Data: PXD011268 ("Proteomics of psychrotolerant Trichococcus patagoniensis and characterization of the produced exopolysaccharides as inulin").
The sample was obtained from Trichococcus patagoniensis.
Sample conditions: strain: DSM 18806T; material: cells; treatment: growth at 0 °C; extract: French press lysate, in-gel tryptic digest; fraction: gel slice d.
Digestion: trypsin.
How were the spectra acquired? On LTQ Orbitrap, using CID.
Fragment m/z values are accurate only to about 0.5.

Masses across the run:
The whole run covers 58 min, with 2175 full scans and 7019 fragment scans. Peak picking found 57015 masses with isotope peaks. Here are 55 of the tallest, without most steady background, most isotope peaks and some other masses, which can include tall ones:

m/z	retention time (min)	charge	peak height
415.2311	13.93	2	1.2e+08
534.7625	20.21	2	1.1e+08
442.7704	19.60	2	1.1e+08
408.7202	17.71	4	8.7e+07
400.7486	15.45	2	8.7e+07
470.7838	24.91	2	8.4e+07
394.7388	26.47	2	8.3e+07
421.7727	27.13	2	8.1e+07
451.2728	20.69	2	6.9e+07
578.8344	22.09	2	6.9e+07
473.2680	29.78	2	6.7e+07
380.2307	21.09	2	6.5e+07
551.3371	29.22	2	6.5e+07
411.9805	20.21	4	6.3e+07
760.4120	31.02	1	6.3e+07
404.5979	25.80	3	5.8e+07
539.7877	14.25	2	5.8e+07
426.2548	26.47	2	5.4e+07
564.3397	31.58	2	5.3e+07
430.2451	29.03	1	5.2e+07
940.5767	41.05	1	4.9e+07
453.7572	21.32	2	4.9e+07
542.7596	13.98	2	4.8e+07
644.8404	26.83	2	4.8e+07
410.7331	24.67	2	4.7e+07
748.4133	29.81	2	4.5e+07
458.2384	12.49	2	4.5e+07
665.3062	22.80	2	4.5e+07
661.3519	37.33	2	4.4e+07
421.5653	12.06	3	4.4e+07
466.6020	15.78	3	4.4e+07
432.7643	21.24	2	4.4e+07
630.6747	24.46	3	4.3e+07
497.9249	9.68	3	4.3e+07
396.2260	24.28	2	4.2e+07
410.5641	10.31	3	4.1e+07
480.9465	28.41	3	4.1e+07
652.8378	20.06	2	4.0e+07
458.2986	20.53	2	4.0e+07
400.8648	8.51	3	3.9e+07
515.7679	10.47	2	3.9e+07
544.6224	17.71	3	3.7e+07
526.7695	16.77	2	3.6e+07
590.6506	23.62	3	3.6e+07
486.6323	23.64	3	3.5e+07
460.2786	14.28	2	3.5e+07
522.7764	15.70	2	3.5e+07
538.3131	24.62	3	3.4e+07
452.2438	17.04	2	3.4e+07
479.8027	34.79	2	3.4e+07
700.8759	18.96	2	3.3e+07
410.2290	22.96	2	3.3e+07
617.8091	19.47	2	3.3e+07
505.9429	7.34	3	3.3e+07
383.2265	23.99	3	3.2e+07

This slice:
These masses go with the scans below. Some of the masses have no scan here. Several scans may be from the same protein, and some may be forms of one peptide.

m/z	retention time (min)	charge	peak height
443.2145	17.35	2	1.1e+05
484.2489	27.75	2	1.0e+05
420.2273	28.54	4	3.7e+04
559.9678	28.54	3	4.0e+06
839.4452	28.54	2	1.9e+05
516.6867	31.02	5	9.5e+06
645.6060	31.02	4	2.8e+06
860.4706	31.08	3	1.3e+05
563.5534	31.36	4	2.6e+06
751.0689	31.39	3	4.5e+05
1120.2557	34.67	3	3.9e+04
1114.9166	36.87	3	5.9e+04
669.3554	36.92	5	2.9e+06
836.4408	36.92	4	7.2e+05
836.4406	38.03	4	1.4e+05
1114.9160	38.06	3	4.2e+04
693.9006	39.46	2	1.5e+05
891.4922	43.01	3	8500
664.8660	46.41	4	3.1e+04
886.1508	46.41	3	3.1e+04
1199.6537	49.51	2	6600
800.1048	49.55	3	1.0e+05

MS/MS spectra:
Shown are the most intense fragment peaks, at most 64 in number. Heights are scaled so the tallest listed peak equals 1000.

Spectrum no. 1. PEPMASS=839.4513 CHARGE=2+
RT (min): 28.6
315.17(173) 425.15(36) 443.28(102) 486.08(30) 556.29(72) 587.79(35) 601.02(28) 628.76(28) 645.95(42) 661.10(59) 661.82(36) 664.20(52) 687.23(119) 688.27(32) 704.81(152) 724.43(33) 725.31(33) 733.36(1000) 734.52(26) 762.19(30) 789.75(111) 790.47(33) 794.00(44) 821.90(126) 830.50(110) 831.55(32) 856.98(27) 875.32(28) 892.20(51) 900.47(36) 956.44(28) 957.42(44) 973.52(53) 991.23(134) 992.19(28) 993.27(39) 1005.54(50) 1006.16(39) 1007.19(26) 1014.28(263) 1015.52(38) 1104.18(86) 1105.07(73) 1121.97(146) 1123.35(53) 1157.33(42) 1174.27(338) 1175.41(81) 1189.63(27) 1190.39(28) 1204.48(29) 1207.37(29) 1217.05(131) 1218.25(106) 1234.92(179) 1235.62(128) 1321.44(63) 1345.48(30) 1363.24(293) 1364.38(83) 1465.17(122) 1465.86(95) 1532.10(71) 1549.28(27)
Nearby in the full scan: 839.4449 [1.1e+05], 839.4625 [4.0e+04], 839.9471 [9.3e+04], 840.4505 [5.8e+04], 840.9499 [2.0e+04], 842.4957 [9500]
Potential peptides:
#1 VIGSFC(cam)GGNVMLKPAK | high
Peaks accounted for:
315.17(173)[y3+] 425.15(36)[y4-H2O+] 443.28(102)[y4+] 486.08(30)[b5-H2O+] 556.29(72)[y5+] 587.79(35)[y11++] 601.02(28)[n/a] 628.76(28)[n/a] 645.95(42)[n/a] 661.10(59)[n/a] 661.82(36)[n/a] 664.20(52)[b6+] 687.23(119)[y6+] 688.27(32)[y6+ M+1] 704.81(152)[y13++] 724.43(33)[n/a] 725.31(33)[n/a] 733.36(1000)[y14++] 734.52(26)[n/a] 762.19(30)[n/a] 789.75(111)[y15++] 790.47(33)[n/a] 794.00(44)[n/a] 821.90(126)[n/a] 830.50(110)[parent-H2O++] 831.55(32)[n/a] 856.98(27)[n/a] 875.32(28)[b9-NH3+] 892.20(51)[b9+] 900.47(36)[y8+] 956.44(28)[n/a] 957.42(44)[y9+] 973.52(53)[b10-H2O+] 991.23(134)[b10+] 992.19(28)[b10+ M+1] 993.27(39)[n/a] 1005.54(50)[n/a] 1006.16(39)[n/a] 1007.19(26)[n/a] 1014.28(263)[y10+] 1015.52(38)[n/a] 1104.18(86)[n/a] 1105.07(73)[n/a] 1121.97(146)[n/a] 1123.35(53)[n/a] 1157.33(42)[n/a] 1174.27(338)[y11+] 1175.41(81)[y11+ M+1] 1189.63(27)[n/a] 1190.39(28)[n/a] 1204.48(29)[n/a] 1207.37(29)[n/a] 1217.05(131)[n/a] 1218.25(106)[n/a] 1234.92(179)[n/a] 1235.62(128)[b12+] 1321.44(63)[y12+] 1345.48(30)[b13-H2O+] 1363.24(293)[n/a] 1364.38(83)[n/a] 1465.17(122)[n/a] 1465.86(95)[y14+] 1532.10(71)[n/a] 1549.28(27)[n/a]

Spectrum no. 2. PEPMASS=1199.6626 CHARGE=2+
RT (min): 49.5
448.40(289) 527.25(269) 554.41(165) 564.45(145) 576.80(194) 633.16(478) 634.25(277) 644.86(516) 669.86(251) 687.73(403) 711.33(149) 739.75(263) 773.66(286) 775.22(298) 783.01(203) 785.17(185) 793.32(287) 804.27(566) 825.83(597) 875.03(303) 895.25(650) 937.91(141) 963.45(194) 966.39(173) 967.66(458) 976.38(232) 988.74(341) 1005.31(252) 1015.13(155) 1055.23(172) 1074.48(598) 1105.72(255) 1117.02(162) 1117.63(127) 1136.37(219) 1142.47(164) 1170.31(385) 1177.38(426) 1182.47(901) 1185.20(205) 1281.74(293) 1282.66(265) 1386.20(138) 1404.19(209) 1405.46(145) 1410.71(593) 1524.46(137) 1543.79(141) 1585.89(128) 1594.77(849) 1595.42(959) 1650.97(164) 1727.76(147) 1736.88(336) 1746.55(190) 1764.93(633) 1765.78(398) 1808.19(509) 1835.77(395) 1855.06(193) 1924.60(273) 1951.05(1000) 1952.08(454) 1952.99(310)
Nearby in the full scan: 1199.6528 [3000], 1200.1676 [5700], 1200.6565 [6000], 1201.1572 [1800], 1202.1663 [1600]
Potential peptides:
#1 SGSGVSAGGPVRAVVELAGIADITSK | fairly high
Peaks accounted for:
448.40(289)[y4+] 527.25(269)[n/a] 554.41(165)[n/a] 564.45(145)[n/a] 576.80(194)[n/a] 633.16(478)[n/a] 634.25(277)[n/a] 644.86(516)[n/a] 669.86(251)[n/a] 687.73(403)[n/a] 711.33(149)[n/a] 739.75(263)[n/a] 773.66(286)[n/a] 775.22(298)[n/a] 783.01(203)[n/a] 785.17(185)[n/a] 793.32(287)[n/a] 804.27(566)[y8+] 825.83(597)[n/a] 875.03(303)[n/a] 895.25(650)[n/a] 937.91(141)[n/a] 963.45(194)[n/a] 966.39(173)[n/a] 967.66(458)[n/a] 976.38(232)[n/a] 988.74(341)[y10+] 1005.31(252)[n/a] 1015.13(155)[n/a] 1055.23(172)[n/a] 1074.48(598)[n/a] 1105.72(255)[n/a] 1117.02(162)[n/a] 1117.63(127)[y11+] 1136.37(219)[n/a] 1142.47(164)[n/a] 1170.31(385)[n/a] 1177.38(426)[n/a] 1182.47(901)[b14+] 1185.20(205)[n/a] 1281.74(293)[b15+] 1282.66(265)[b15+ M+1] 1386.20(138)[n/a] 1404.19(209)[n/a] 1405.46(145)[n/a] 1410.71(593)[b16+] 1524.46(137)[n/a] 1543.79(141)[n/a] 1585.89(128)[n/a] 1594.77(849)[b18+] 1595.42(959)[n/a] 1650.97(164)[n/a] 1727.76(147)[n/a] 1736.88(336)[n/a] 1746.55(190)[n/a] 1764.93(633)[b20+] 1765.78(398)[b20+ M+1] 1808.19(509)[n/a] 1835.77(395)[b21+] 1855.06(193)[n/a] 1924.60(273)[n/a] 1951.05(1000)[b22+] 1952.08(454)[b22+ M+1] 1952.99(310)[n/a]

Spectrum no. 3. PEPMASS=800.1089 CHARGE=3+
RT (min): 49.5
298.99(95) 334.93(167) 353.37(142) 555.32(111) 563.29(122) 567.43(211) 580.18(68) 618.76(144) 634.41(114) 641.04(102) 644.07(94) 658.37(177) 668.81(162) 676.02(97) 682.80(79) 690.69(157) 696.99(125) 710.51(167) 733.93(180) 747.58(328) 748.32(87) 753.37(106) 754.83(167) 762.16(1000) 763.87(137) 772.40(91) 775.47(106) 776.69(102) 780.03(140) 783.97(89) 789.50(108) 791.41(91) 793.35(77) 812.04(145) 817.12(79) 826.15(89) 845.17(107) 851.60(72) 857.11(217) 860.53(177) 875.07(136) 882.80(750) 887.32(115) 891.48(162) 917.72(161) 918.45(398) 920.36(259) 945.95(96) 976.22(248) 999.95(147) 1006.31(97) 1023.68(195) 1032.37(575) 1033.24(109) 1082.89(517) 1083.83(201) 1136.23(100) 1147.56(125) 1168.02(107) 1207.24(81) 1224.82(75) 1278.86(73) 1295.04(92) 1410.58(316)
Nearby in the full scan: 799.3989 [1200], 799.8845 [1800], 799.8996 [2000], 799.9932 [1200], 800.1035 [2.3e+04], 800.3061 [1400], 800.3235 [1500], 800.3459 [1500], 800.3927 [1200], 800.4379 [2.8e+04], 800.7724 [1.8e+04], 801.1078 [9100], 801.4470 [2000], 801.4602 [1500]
Potential peptides:
#1 SGSGVSAGGPVRAVVELAGIADITSK | fairly high
Peaks accounted for:
298.99(95)[n/a] 334.93(167)[n/a] 353.37(142)[n/a] 555.32(111)[n/a] 563.29(122)[y5+] 567.43(211)[n/a] 580.18(68)[n/a] 618.76(144)[n/a] 634.41(114)[y6+] 641.04(102)[n/a] 644.07(94)[n/a] 658.37(177)[y13++] 668.81(162)[n/a] 676.02(97)[n/a] 682.80(79)[n/a] 690.69(157)[n/a] 696.99(125)[b16-H2O++] 710.51(167)[n/a] 733.93(180)[n/a] 747.58(328)[y7+] 748.32(87)[n/a] 753.37(106)[b17-H2O++] 754.83(167)[n/a] 762.16(1000)[b17++] 763.87(137)[n/a] 772.40(91)[y15++] 775.47(106)[n/a] 776.69(102)[n/a] 780.03(140)[n/a] 783.97(89)[n/a] 789.50(108)[n/a] 791.41(91)[n/a] 793.35(77)[n/a] 812.04(145)[n/a] 817.12(79)[n/a] 826.15(89)[n/a] 845.17(107)[n/a] 851.60(72)[n/a] 857.11(217)[n/a] 860.53(177)[n/a] 875.07(136)[n/a] 882.80(750)[b20++] 887.32(115)[n/a] 891.48(162)[n/a] 917.72(161)[n/a] 918.45(398)[b21++] 920.36(259)[n/a] 945.95(96)[n/a] 976.22(248)[b22++] 999.95(147)[n/a] 1006.31(97)[y21++] 1023.68(195)[b23-H2O++] 1032.37(575)[b23++] 1033.24(109)[n/a] 1082.89(517)[b24++] 1083.83(201)[n/a] 1136.23(100)[n/a] 1147.56(125)[n/a] 1168.02(107)[n/a] 1207.24(81)[n/a] 1224.82(75)[n/a] 1278.86(73)[n/a] 1295.04(92)[n/a] 1410.58(316)[b16+]

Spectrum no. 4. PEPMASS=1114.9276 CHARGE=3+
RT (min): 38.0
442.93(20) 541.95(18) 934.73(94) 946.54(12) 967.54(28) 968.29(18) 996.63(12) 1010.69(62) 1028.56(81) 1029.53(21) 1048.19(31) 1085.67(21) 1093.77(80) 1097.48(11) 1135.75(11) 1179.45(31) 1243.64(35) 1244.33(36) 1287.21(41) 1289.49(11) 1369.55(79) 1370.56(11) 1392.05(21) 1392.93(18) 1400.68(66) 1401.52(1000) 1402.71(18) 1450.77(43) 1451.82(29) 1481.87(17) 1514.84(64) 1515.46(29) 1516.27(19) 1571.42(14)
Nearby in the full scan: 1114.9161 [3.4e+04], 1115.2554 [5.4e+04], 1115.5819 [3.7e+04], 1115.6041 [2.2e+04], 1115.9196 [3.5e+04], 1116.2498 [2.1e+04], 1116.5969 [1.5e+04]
Potential peptides:
#1 SLIEVPMSESTIPHKVIGSFC(cam)GGNVM(ox)LKPAK | fairly high
Peaks accounted for:
442.93(20)[n/a] 541.95(18)[n/a] 934.73(94)[y26+++] 946.54(12)[n/a] 967.54(28)[n/a] 968.29(18)[n/a] 996.63(12)[n/a] 1010.69(62)[n/a] 1028.56(81)[y19++] 1029.53(21)[n/a] 1048.19(31)[y29+++] 1085.67(21)[y30+++] 1093.77(80)[n/a] 1097.48(11)[n/a] 1135.75(11)[n/a] 1179.45(31)[y22++] 1243.64(35)[y23++] 1244.33(36)[n/a] 1287.21(41)[n/a] 1289.49(11)[n/a] 1369.55(79)[n/a] 1370.56(11)[n/a] 1392.05(21)[y26-H2O++] 1392.93(18)[n/a] 1400.68(66)[n/a] 1401.52(1000)[y26++] 1402.71(18)[n/a] 1450.77(43)[n/a] 1451.82(29)[n/a] 1481.87(17)[n/a] 1514.84(64)[n/a] 1515.46(29)[y28++] 1516.27(19)[n/a] 1571.42(14)[n/a]

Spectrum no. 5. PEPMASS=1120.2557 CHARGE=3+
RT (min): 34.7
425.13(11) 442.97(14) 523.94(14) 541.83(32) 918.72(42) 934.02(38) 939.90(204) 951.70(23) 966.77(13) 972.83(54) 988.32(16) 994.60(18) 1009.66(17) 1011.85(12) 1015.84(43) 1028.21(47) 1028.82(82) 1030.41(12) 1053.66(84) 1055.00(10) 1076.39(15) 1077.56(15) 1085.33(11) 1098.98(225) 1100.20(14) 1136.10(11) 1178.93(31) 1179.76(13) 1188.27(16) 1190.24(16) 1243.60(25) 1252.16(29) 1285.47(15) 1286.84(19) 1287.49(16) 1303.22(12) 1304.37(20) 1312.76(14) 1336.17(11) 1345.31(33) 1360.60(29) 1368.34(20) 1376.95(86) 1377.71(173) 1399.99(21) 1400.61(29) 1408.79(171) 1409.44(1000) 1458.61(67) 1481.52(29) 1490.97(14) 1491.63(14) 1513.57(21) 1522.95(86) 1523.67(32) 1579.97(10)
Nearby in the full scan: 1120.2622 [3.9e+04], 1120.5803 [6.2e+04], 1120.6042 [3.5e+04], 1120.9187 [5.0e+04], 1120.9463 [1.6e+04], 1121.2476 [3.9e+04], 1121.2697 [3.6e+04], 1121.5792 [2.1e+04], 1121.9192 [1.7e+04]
Relative to scan 4, the neutral mass is about 15.98 Da heavier. Recurring here: scan 4's y19++ and y23++. Shifted by that mass, divided by the ion's charge: that scan's y26++ to 1409.44, y28++ to 1523.67, y29+++ to 1053.66.
Potential peptides:
#1 SLIEVPM(ox)SESTIPHKVIGSFC(cam)GGNVM(ox)LKPAK | high
Peaks accounted for:
425.13(11)[n/a] 442.97(14)[n/a] 523.94(14)[n/a] 541.83(32)[n/a] 918.72(42)[n/a] 934.02(38)[n/a] 939.90(204)[y26+++ or b17++] 951.70(23)[n/a] 966.77(13)[n/a] 972.83(54)[n/a] 988.32(16)[n/a] 994.60(18)[n/a] 1009.66(17)[n/a] 1011.85(12)[n/a] 1015.84(43)[n/a] 1028.21(47)[n/a] 1028.82(82)[y19++] 1030.41(12)[n/a] 1053.66(84)[y29+++] 1055.00(10)[n/a] 1076.39(15)[n/a] 1077.56(15)[n/a] 1085.33(11)[n/a] 1098.98(225)[n/a] 1100.20(14)[n/a] 1136.10(11)[n/a] 1178.93(31)[y22++] 1179.76(13)[n/a] 1188.27(16)[n/a] 1190.24(16)[n/a] 1243.60(25)[y23++] 1252.16(29)[n/a] 1285.47(15)[n/a] 1286.84(19)[n/a] 1287.49(16)[n/a] 1303.22(12)[n/a] 1304.37(20)[n/a] 1312.76(14)[n/a] 1336.17(11)[n/a] 1345.31(33)[n/a] 1360.60(29)[y25++] 1368.34(20)[n/a] 1376.95(86)[n/a] 1377.71(173)[n/a] 1399.99(21)[y26-H2O++] 1400.61(29)[b13+] 1408.79(171)[n/a] 1409.44(1000)[y26++] 1458.61(67)[n/a] 1481.52(29)[y14+] 1490.97(14)[n/a] 1491.63(14)[n/a] 1513.57(21)[b28-H2O++] 1522.95(86)[n/a] 1523.67(32)[y28++] 1579.97(10)[n/a]

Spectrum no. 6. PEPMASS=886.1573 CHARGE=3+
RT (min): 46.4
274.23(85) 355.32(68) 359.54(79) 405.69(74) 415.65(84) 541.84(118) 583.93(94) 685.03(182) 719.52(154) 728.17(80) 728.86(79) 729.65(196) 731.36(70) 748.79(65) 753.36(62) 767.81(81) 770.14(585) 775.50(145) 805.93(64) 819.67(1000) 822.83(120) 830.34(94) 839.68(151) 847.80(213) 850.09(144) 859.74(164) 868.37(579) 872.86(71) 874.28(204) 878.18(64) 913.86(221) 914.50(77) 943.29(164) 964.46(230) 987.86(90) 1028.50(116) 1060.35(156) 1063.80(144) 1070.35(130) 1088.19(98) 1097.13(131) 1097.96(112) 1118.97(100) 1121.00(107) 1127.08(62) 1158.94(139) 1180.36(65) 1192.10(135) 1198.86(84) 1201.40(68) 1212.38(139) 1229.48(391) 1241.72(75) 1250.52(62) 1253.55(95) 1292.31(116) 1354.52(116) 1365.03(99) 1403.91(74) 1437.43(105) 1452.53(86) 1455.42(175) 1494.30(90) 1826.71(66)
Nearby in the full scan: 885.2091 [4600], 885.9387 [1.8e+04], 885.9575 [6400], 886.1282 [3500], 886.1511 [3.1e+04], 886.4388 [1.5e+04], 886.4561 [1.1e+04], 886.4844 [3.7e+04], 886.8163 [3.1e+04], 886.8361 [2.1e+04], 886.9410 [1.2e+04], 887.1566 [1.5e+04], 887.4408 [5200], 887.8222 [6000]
Potential peptides:
#1 AVVELAGIADITSKSLGSNTPINMVR | fairly high
Peaks accounted for:
274.23(85)[y2+] 355.32(68)[n/a] 359.54(79)[n/a] 405.69(74)[n/a] 415.65(84)[y7++] 541.84(118)[n/a] 583.93(94)[n/a] 685.03(182)[b14++] 719.52(154)[b15-H2O++] 728.17(80)[n/a] 728.86(79)[b15++] 729.65(196)[y6+] 731.36(70)[n/a] 748.79(65)[n/a] 753.36(62)[b8+] 767.81(81)[n/a] 770.14(585)[n/a] 775.50(145)[n/a] 805.93(64)[n/a] 819.67(1000)[n/a] 822.83(120)[n/a] 830.34(94)[y7+] 839.68(151)[n/a] 847.80(213)[n/a] 850.09(144)[n/a] 859.74(164)[y16++] 868.37(579)[n/a] 872.86(71)[n/a] 874.28(204)[n/a] 878.18(64)[n/a] 913.86(221)[b19++] 914.50(77)[n/a] 943.29(164)[n/a] 964.46(230)[b20++] 987.86(90)[n/a] 1028.50(116)[y20-H2O++] 1060.35(156)[n/a] 1063.80(144)[n/a] 1070.35(130)[n/a] 1088.19(98)[n/a] 1097.13(131)[n/a] 1097.96(112)[n/a] 1118.97(100)[n/a] 1121.00(107)[n/a] 1127.08(62)[b23++] 1158.94(139)[n/a] 1180.36(65)[n/a] 1192.10(135)[b24++] 1198.86(84)[n/a] 1201.40(68)[y11+] 1212.38(139)[n/a] 1229.48(391)[n/a] 1241.72(75)[b25++] 1250.52(62)[n/a] 1253.55(95)[n/a] 1292.31(116)[n/a] 1354.52(116)[n/a] 1365.03(99)[n/a] 1403.91(74)[n/a] 1437.43(105)[n/a] 1452.53(86)[n/a] 1455.42(175)[n/a] 1494.30(90)[n/a] 1826.71(66)[n/a]

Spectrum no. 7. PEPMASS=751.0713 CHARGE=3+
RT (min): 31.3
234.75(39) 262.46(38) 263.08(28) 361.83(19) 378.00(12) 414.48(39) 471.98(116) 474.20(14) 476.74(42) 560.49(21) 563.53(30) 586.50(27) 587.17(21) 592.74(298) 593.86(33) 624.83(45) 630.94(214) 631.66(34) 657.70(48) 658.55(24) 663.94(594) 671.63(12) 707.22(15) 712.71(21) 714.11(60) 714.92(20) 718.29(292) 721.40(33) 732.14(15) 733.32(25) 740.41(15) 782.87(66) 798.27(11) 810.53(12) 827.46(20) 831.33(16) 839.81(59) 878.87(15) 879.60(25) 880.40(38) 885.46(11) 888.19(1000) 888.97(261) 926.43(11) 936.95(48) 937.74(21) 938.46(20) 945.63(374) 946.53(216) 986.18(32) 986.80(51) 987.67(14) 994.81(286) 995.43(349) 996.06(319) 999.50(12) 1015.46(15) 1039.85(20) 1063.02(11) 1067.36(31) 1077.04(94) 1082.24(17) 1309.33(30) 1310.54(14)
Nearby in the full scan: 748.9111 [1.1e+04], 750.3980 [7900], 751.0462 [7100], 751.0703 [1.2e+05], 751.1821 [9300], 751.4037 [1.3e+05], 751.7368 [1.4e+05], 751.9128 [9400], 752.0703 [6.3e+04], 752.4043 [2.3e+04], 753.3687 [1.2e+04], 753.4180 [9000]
Potential peptides:
#1 VYVDPNHIELEDRVVAINR | high
Peaks accounted for:
234.75(39)[n/a] 262.46(38)[n/a] 263.08(28)[b2+] 361.83(19)[n/a] 378.00(12)[n/a] 414.48(39)[y7++] 471.98(116)[y8++] 474.20(14)[n/a] 476.74(42)[n/a] 560.49(21)[n/a] 563.53(30)[n/a] 586.50(27)[n/a] 587.17(21)[n/a] 592.74(298)[y10++ or y15+++] 593.86(33)[n/a] 624.83(45)[n/a] 630.94(214)[y16+++] 631.66(34)[n/a] 657.70(48)[n/a] 658.55(24)[n/a] 663.94(594)[y17+++] 671.63(12)[n/a] 707.22(15)[n/a] 712.71(21)[n/a] 714.11(60)[y12++] 714.92(20)[n/a] 718.29(292)[y18+++] 721.40(33)[n/a] 732.14(15)[n/a] 733.32(25)[n/a] 740.41(15)[n/a] 782.87(66)[n/a] 798.27(11)[n/a] 810.53(12)[n/a] 827.46(20)[y7+] 831.33(16)[n/a] 839.81(59)[n/a] 878.87(15)[n/a] 879.60(25)[n/a] 880.40(38)[n/a] 885.46(11)[n/a] 888.19(1000)[y15++] 888.97(261)[n/a] 926.43(11)[n/a] 936.95(48)[n/a] 937.74(21)[n/a] 938.46(20)[b8+] 945.63(374)[y16++] 946.53(216)[n/a] 986.18(32)[y17-H2O++] 986.80(51)[n/a] 987.67(14)[n/a] 994.81(286)[n/a] 995.43(349)[y17++] 996.06(319)[n/a] 999.50(12)[n/a] 1015.46(15)[n/a] 1039.85(20)[n/a] 1063.02(11)[n/a] 1067.36(31)[n/a] 1077.04(94)[y18++] 1082.24(17)[n/a] 1309.33(30)[n/a] 1310.54(14)[n/a]

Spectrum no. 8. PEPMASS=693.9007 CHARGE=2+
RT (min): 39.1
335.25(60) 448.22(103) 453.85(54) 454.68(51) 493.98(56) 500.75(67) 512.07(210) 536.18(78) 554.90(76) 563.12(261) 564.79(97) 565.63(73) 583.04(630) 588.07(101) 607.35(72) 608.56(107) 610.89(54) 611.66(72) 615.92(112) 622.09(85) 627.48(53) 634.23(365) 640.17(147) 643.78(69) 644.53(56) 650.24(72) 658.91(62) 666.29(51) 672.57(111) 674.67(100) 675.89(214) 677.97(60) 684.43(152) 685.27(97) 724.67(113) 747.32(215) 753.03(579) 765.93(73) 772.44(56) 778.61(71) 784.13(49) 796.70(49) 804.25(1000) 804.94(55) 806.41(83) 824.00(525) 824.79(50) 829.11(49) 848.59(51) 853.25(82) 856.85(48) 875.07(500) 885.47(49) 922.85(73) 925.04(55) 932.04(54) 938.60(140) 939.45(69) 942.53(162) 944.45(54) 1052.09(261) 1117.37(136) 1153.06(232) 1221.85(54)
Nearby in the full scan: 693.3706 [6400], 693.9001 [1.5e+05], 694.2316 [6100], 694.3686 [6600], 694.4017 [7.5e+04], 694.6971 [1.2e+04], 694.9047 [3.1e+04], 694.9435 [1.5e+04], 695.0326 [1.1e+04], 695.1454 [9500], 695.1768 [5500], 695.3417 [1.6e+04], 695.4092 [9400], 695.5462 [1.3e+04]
Against scan 3, the neutral mass is about 1011.52 Da lighter. The peaks in common include scan 3's y5+, y6+ and y7+.
Potential peptides:
#1 AVVELAGIADITSK | high
Peaks accounted for:
335.25(60)[n/a] 448.22(103)[y4+] 453.85(54)[n/a] 454.68(51)[n/a] 493.98(56)[b5-H2O+] 500.75(67)[n/a] 512.07(210)[b5+] 536.18(78)[n/a] 554.90(76)[n/a] 563.12(261)[y5+] 564.79(97)[n/a] 565.63(73)[n/a] 583.04(630)[b6+] 588.07(101)[n/a] 607.35(72)[n/a] 608.56(107)[y12++] 610.89(54)[n/a] 611.66(72)[n/a] 615.92(112)[n/a] 622.09(85)[b7-H2O+] 627.48(53)[n/a] 634.23(365)[y6+] 640.17(147)[b7+] 643.78(69)[n/a] 644.53(56)[n/a] 650.24(72)[n/a] 658.91(62)[n/a] 666.29(51)[n/a] 672.57(111)[n/a] 674.67(100)[n/a] 675.89(214)[n/a] 677.97(60)[n/a] 684.43(152)[n/a] 685.27(97)[n/a] 724.67(113)[n/a] 747.32(215)[y7+] 753.03(579)[b8+] 765.93(73)[n/a] 772.44(56)[n/a] 778.61(71)[n/a] 784.13(49)[n/a] 796.70(49)[n/a] 804.25(1000)[y8+] 804.94(55)[n/a] 806.41(83)[b9-H2O+] 824.00(525)[b9+] 824.79(50)[n/a] 829.11(49)[n/a] 848.59(51)[n/a] 853.25(82)[n/a] 856.85(48)[n/a] 875.07(500)[y9+] 885.47(49)[n/a] 922.85(73)[n/a] 925.04(55)[n/a] 932.04(54)[n/a] 938.60(140)[n/a] 939.45(69)[n/a] 942.53(162)[n/a] 944.45(54)[n/a] 1052.09(261)[n/a] 1117.37(136)[y11+] 1153.06(232)[n/a] 1221.85(54)[n/a]

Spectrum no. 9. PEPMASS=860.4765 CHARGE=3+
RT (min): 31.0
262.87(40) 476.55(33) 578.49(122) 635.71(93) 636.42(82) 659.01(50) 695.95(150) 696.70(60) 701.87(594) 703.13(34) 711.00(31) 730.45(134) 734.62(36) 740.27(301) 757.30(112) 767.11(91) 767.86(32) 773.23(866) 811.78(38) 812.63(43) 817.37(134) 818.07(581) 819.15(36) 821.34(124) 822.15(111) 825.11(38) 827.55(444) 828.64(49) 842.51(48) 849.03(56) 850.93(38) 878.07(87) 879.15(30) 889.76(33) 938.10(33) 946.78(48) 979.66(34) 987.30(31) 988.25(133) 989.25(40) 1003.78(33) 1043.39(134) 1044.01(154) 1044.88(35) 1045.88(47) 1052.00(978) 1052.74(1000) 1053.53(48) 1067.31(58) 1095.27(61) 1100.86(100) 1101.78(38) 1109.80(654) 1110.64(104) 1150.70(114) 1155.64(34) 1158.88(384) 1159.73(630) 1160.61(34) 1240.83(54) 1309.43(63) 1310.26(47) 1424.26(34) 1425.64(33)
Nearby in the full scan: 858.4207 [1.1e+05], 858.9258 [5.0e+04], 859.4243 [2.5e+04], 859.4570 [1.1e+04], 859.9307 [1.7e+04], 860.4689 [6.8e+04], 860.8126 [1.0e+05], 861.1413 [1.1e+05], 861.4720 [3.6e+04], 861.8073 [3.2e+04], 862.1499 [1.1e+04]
Compared with scan 7, the neutral mass is about 328.22 Da heavier. Moved by the same mass, divided by the ion's charge: that scan's y7+ to 1155.64 (y10+ here), y7++ to 578.49 (y10++ here), y8++ to 635.71 (y11++ here), y12++ to 878.07 (y15++ here), y15++ to 1052.00 (y18++ here).
Potential peptides:
#1 VYVDPNHIELEDRVVAINRVTK | high
Peaks accounted for:
262.87(40)[n/a] 476.55(33)[n/a] 578.49(122)[y10++] 635.71(93)[y11++] 636.42(82)[n/a] 659.01(50)[n/a] 695.95(150)[y18-H2O+++] 696.70(60)[n/a] 701.87(594)[y18+++] 703.13(34)[n/a] 711.00(31)[n/a] 730.45(134)[y6+] 734.62(36)[n/a] 740.27(301)[y19+++] 757.30(112)[y13++] 767.11(91)[n/a] 767.86(32)[n/a] 773.23(866)[y20+++] 811.78(38)[n/a] 812.63(43)[n/a] 817.37(134)[n/a] 818.07(581)[n/a] 819.15(36)[n/a] 821.34(124)[y14++] 822.15(111)[n/a] 825.11(38)[n/a] 827.55(444)[y21+++] 828.64(49)[n/a] 842.51(48)[n/a] 849.03(56)[n/a] 850.93(38)[n/a] 878.07(87)[y15++] 879.15(30)[n/a] 889.76(33)[n/a] 938.10(33)[n/a] 946.78(48)[y16++] 979.66(34)[n/a] 987.30(31)[n/a] 988.25(133)[n/a] 989.25(40)[n/a] 1003.78(33)[y17++] 1043.39(134)[y18-H2O++ or y18-NH3++] 1044.01(154)[n/a] 1044.88(35)[n/a] 1045.88(47)[n/a] 1052.00(978)[y18++] 1052.74(1000)[n/a] 1053.53(48)[n/a] 1067.31(58)[n/a] 1095.27(61)[n/a] 1100.86(100)[y19-H2O++] 1101.78(38)[n/a] 1109.80(654)[y19++] 1110.64(104)[n/a] 1150.70(114)[n/a] 1155.64(34)[y10+] 1158.88(384)[y20++] 1159.73(630)[n/a] 1160.61(34)[n/a] 1240.83(54)[y21++] 1309.43(63)[n/a] 1310.26(47)[n/a] 1424.26(34)[n/a] 1425.64(33)[n/a]

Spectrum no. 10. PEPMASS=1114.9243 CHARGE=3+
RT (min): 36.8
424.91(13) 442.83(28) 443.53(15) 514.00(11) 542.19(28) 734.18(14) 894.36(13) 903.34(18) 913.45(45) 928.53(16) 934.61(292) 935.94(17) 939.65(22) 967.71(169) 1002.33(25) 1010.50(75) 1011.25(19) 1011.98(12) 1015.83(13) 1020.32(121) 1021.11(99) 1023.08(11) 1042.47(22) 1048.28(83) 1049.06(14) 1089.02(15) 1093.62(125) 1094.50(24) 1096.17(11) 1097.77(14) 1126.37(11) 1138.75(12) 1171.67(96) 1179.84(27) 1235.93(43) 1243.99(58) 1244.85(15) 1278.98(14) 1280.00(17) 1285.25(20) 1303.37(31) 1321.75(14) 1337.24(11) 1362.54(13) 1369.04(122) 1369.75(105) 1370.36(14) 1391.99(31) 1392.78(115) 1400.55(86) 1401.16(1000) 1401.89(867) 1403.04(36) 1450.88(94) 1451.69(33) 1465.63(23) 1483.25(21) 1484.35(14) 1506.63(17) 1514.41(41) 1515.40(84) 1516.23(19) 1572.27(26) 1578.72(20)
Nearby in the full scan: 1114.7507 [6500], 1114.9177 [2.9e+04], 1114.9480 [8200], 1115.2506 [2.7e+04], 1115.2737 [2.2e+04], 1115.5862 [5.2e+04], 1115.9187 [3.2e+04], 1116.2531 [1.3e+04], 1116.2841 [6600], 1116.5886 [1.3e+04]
The same precursor as scan 4. A modification may sit on another residue here, which would move the fragments between the two sites. Shared peaks include that scan's y26++, y26+++, y28++ and y29+++.
Potential peptides:
#1 SLIEVPM(ox)SESTIPHKVIGSFC(cam)GGNVMLKPAK | high
Peaks accounted for:
424.91(13)[n/a] 442.83(28)[n/a] 443.53(15)[n/a] 514.00(11)[n/a] 542.19(28)[b5+] 734.18(14)[n/a] 894.36(13)[n/a] 903.34(18)[n/a] 913.45(45)[n/a] 928.53(16)[n/a] 934.61(292)[y26+++] 935.94(17)[n/a] 939.65(22)[n/a] 967.71(169)[n/a] 1002.33(25)[b9+] 1010.50(75)[n/a] 1011.25(19)[n/a] 1011.98(12)[n/a] 1015.83(13)[n/a] 1020.32(121)[y19++] 1021.11(99)[n/a] 1023.08(11)[n/a] 1042.47(22)[n/a] 1048.28(83)[y29+++] 1049.06(14)[n/a] 1089.02(15)[n/a] 1093.62(125)[n/a] 1094.50(24)[n/a] 1096.17(11)[n/a] 1097.77(14)[n/a] 1126.37(11)[n/a] 1138.75(12)[n/a] 1171.67(96)[n/a] 1179.84(27)[n/a] 1235.93(43)[y23++] 1243.99(58)[n/a] 1244.85(15)[n/a] 1278.98(14)[n/a] 1280.00(17)[n/a] 1285.25(20)[n/a] 1303.37(31)[n/a] 1321.75(14)[n/a] 1337.24(11)[n/a] 1362.54(13)[n/a] 1369.04(122)[n/a] 1369.75(105)[n/a] 1370.36(14)[n/a] 1391.99(31)[n/a] 1392.78(115)[n/a] 1400.55(86)[b13+] 1401.16(1000)[y26++] 1401.89(867)[n/a] 1403.04(36)[n/a] 1450.88(94)[y27++ or b27++] 1451.69(33)[n/a] 1465.63(23)[y14+] 1483.25(21)[n/a] 1484.35(14)[n/a] 1506.63(17)[n/a] 1514.41(41)[n/a] 1515.40(84)[y28++] 1516.23(19)[n/a] 1572.27(26)[y29++] 1578.72(20)[y15+]

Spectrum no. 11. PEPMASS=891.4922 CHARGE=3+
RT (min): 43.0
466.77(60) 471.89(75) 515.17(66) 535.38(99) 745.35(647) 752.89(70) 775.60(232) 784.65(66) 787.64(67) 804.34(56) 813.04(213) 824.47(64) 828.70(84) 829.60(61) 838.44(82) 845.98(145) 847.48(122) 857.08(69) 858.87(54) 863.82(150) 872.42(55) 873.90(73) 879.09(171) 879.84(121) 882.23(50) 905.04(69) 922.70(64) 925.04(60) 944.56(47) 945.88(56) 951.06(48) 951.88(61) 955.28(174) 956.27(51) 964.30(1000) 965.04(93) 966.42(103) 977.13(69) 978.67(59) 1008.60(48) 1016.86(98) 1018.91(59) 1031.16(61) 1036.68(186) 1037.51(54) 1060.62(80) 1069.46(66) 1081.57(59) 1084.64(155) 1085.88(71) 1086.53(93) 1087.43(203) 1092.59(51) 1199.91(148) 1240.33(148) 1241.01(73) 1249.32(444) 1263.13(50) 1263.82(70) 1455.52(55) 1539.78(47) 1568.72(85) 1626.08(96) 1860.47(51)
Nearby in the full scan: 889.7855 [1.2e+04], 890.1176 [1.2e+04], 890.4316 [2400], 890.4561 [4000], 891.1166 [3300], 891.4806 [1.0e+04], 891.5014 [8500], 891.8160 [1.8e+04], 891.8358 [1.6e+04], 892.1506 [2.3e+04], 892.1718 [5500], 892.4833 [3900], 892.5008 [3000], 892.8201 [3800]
Relative to scan 6, this peptide measures about 16.00 Da heavier. The peaks in common include that scan's b20++. Moved by the same mass, divided by the ion's charge: scan 6's b24++ to 1199.91, b25++ to 1249.32, y6+ to 745.35.
Potential peptides:
#1 AVVELAGIADITSKSLGSNTPINM(ox)VR | fairly high
Peaks accounted for:
466.77(60)[n/a] 471.89(75)[n/a] 515.17(66)[n/a] 535.38(99)[y4+ or y15-NH3+++] 745.35(647)[y6+] 752.89(70)[n/a] 775.60(232)[n/a] 784.65(66)[n/a] 787.64(67)[n/a] 804.34(56)[b17-H2O++] 813.04(213)[n/a] 824.47(64)[b9+] 828.70(84)[n/a] 829.60(61)[n/a] 838.44(82)[n/a] 845.98(145)[n/a] 847.48(122)[n/a] 857.08(69)[b18++] 858.87(54)[n/a] 863.82(150)[n/a] 872.42(55)[n/a] 873.90(73)[n/a] 879.09(171)[n/a] 879.84(121)[n/a] 882.23(50)[n/a] 905.04(69)[b19-H2O++] 922.70(64)[n/a] 925.04(60)[y17++] 944.56(47)[n/a] 945.88(56)[n/a] 951.06(48)[n/a] 951.88(61)[n/a] 955.28(174)[b20-H2O++] 956.27(51)[n/a] 964.30(1000)[b20++] 965.04(93)[n/a] 966.42(103)[n/a] 977.13(69)[n/a] 978.67(59)[n/a] 1008.60(48)[n/a] 1016.86(98)[y19++] 1018.91(59)[n/a] 1031.16(61)[n/a] 1036.68(186)[y20-H2O++] 1037.51(54)[n/a] 1060.62(80)[b22-H2O++] 1069.46(66)[b22++] 1081.57(59)[n/a] 1084.64(155)[n/a] 1085.88(71)[n/a] 1086.53(93)[y10-H2O+] 1087.43(203)[y10-NH3+] 1092.59(51)[n/a] 1199.91(148)[b24++] 1240.33(148)[n/a] 1241.01(73)[n/a] 1249.32(444)[b25++] 1263.13(50)[n/a] 1263.82(70)[n/a] 1455.52(55)[b15+] 1539.78(47)[n/a] 1568.72(85)[b16+] 1626.08(96)[n/a] 1860.47(51)[n/a]

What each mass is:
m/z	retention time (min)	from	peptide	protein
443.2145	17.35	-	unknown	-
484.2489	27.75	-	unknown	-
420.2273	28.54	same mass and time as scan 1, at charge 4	VIGSFC(cam)GGNVMLKPAK	rpsE
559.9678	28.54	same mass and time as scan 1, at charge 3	VIGSFC(cam)GGNVMLKPAK	rpsE
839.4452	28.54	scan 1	VIGSFC(cam)GGNVMLKPAK	rpsE
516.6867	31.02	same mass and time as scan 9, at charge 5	VYVDPNHIELEDRVVAINRVTK	rpsE
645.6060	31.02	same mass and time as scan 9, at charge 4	VYVDPNHIELEDRVVAINRVTK	rpsE
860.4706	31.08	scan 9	VYVDPNHIELEDRVVAINRVTK	rpsE
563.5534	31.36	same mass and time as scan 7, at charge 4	VYVDPNHIELEDRVVAINR	rpsE
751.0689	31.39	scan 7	VYVDPNHIELEDRVVAINR	rpsE
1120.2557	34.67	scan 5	SLIEVPM(ox)SESTIPHKVIGSFC(cam)GGNVM(ox)LKPAK	rpsE
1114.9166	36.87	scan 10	SLIEVPM(ox)SESTIPHKVIGSFC(cam)GGNVMLKPAK	rpsE
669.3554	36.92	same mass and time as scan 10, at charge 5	SLIEVPM(ox)SESTIPHKVIGSFC(cam)GGNVMLKPAK	rpsE
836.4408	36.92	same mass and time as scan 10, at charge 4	SLIEVPM(ox)SESTIPHKVIGSFC(cam)GGNVMLKPAK	rpsE
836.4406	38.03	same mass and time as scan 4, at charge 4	SLIEVPMSESTIPHKVIGSFC(cam)GGNVM(ox)LKPAK	rpsE
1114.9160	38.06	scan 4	SLIEVPMSESTIPHKVIGSFC(cam)GGNVM(ox)LKPAK	rpsE
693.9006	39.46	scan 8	AVVELAGIADITSK	rpsE
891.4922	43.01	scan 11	AVVELAGIADITSKSLGSNTPINM(ox)VR	rpsE
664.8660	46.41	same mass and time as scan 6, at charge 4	AVVELAGIADITSKSLGSNTPINMVR	rpsE
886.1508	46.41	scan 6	AVVELAGIADITSKSLGSNTPINMVR	rpsE
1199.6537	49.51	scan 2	SGSGVSAGGPVRAVVELAGIADITSK	rpsE
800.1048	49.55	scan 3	SGSGVSAGGPVRAVVELAGIADITSK	rpsE

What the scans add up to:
- Scans 1, 2, 3, 4, 5, 6, 7, 8, 9, 10 and 11: 7 peptides of Small ribosomal subunit protein uS5 (rpsE, A0A2T5IP79). These scans cover residues 2-23 and 70-138 of its 166 residues.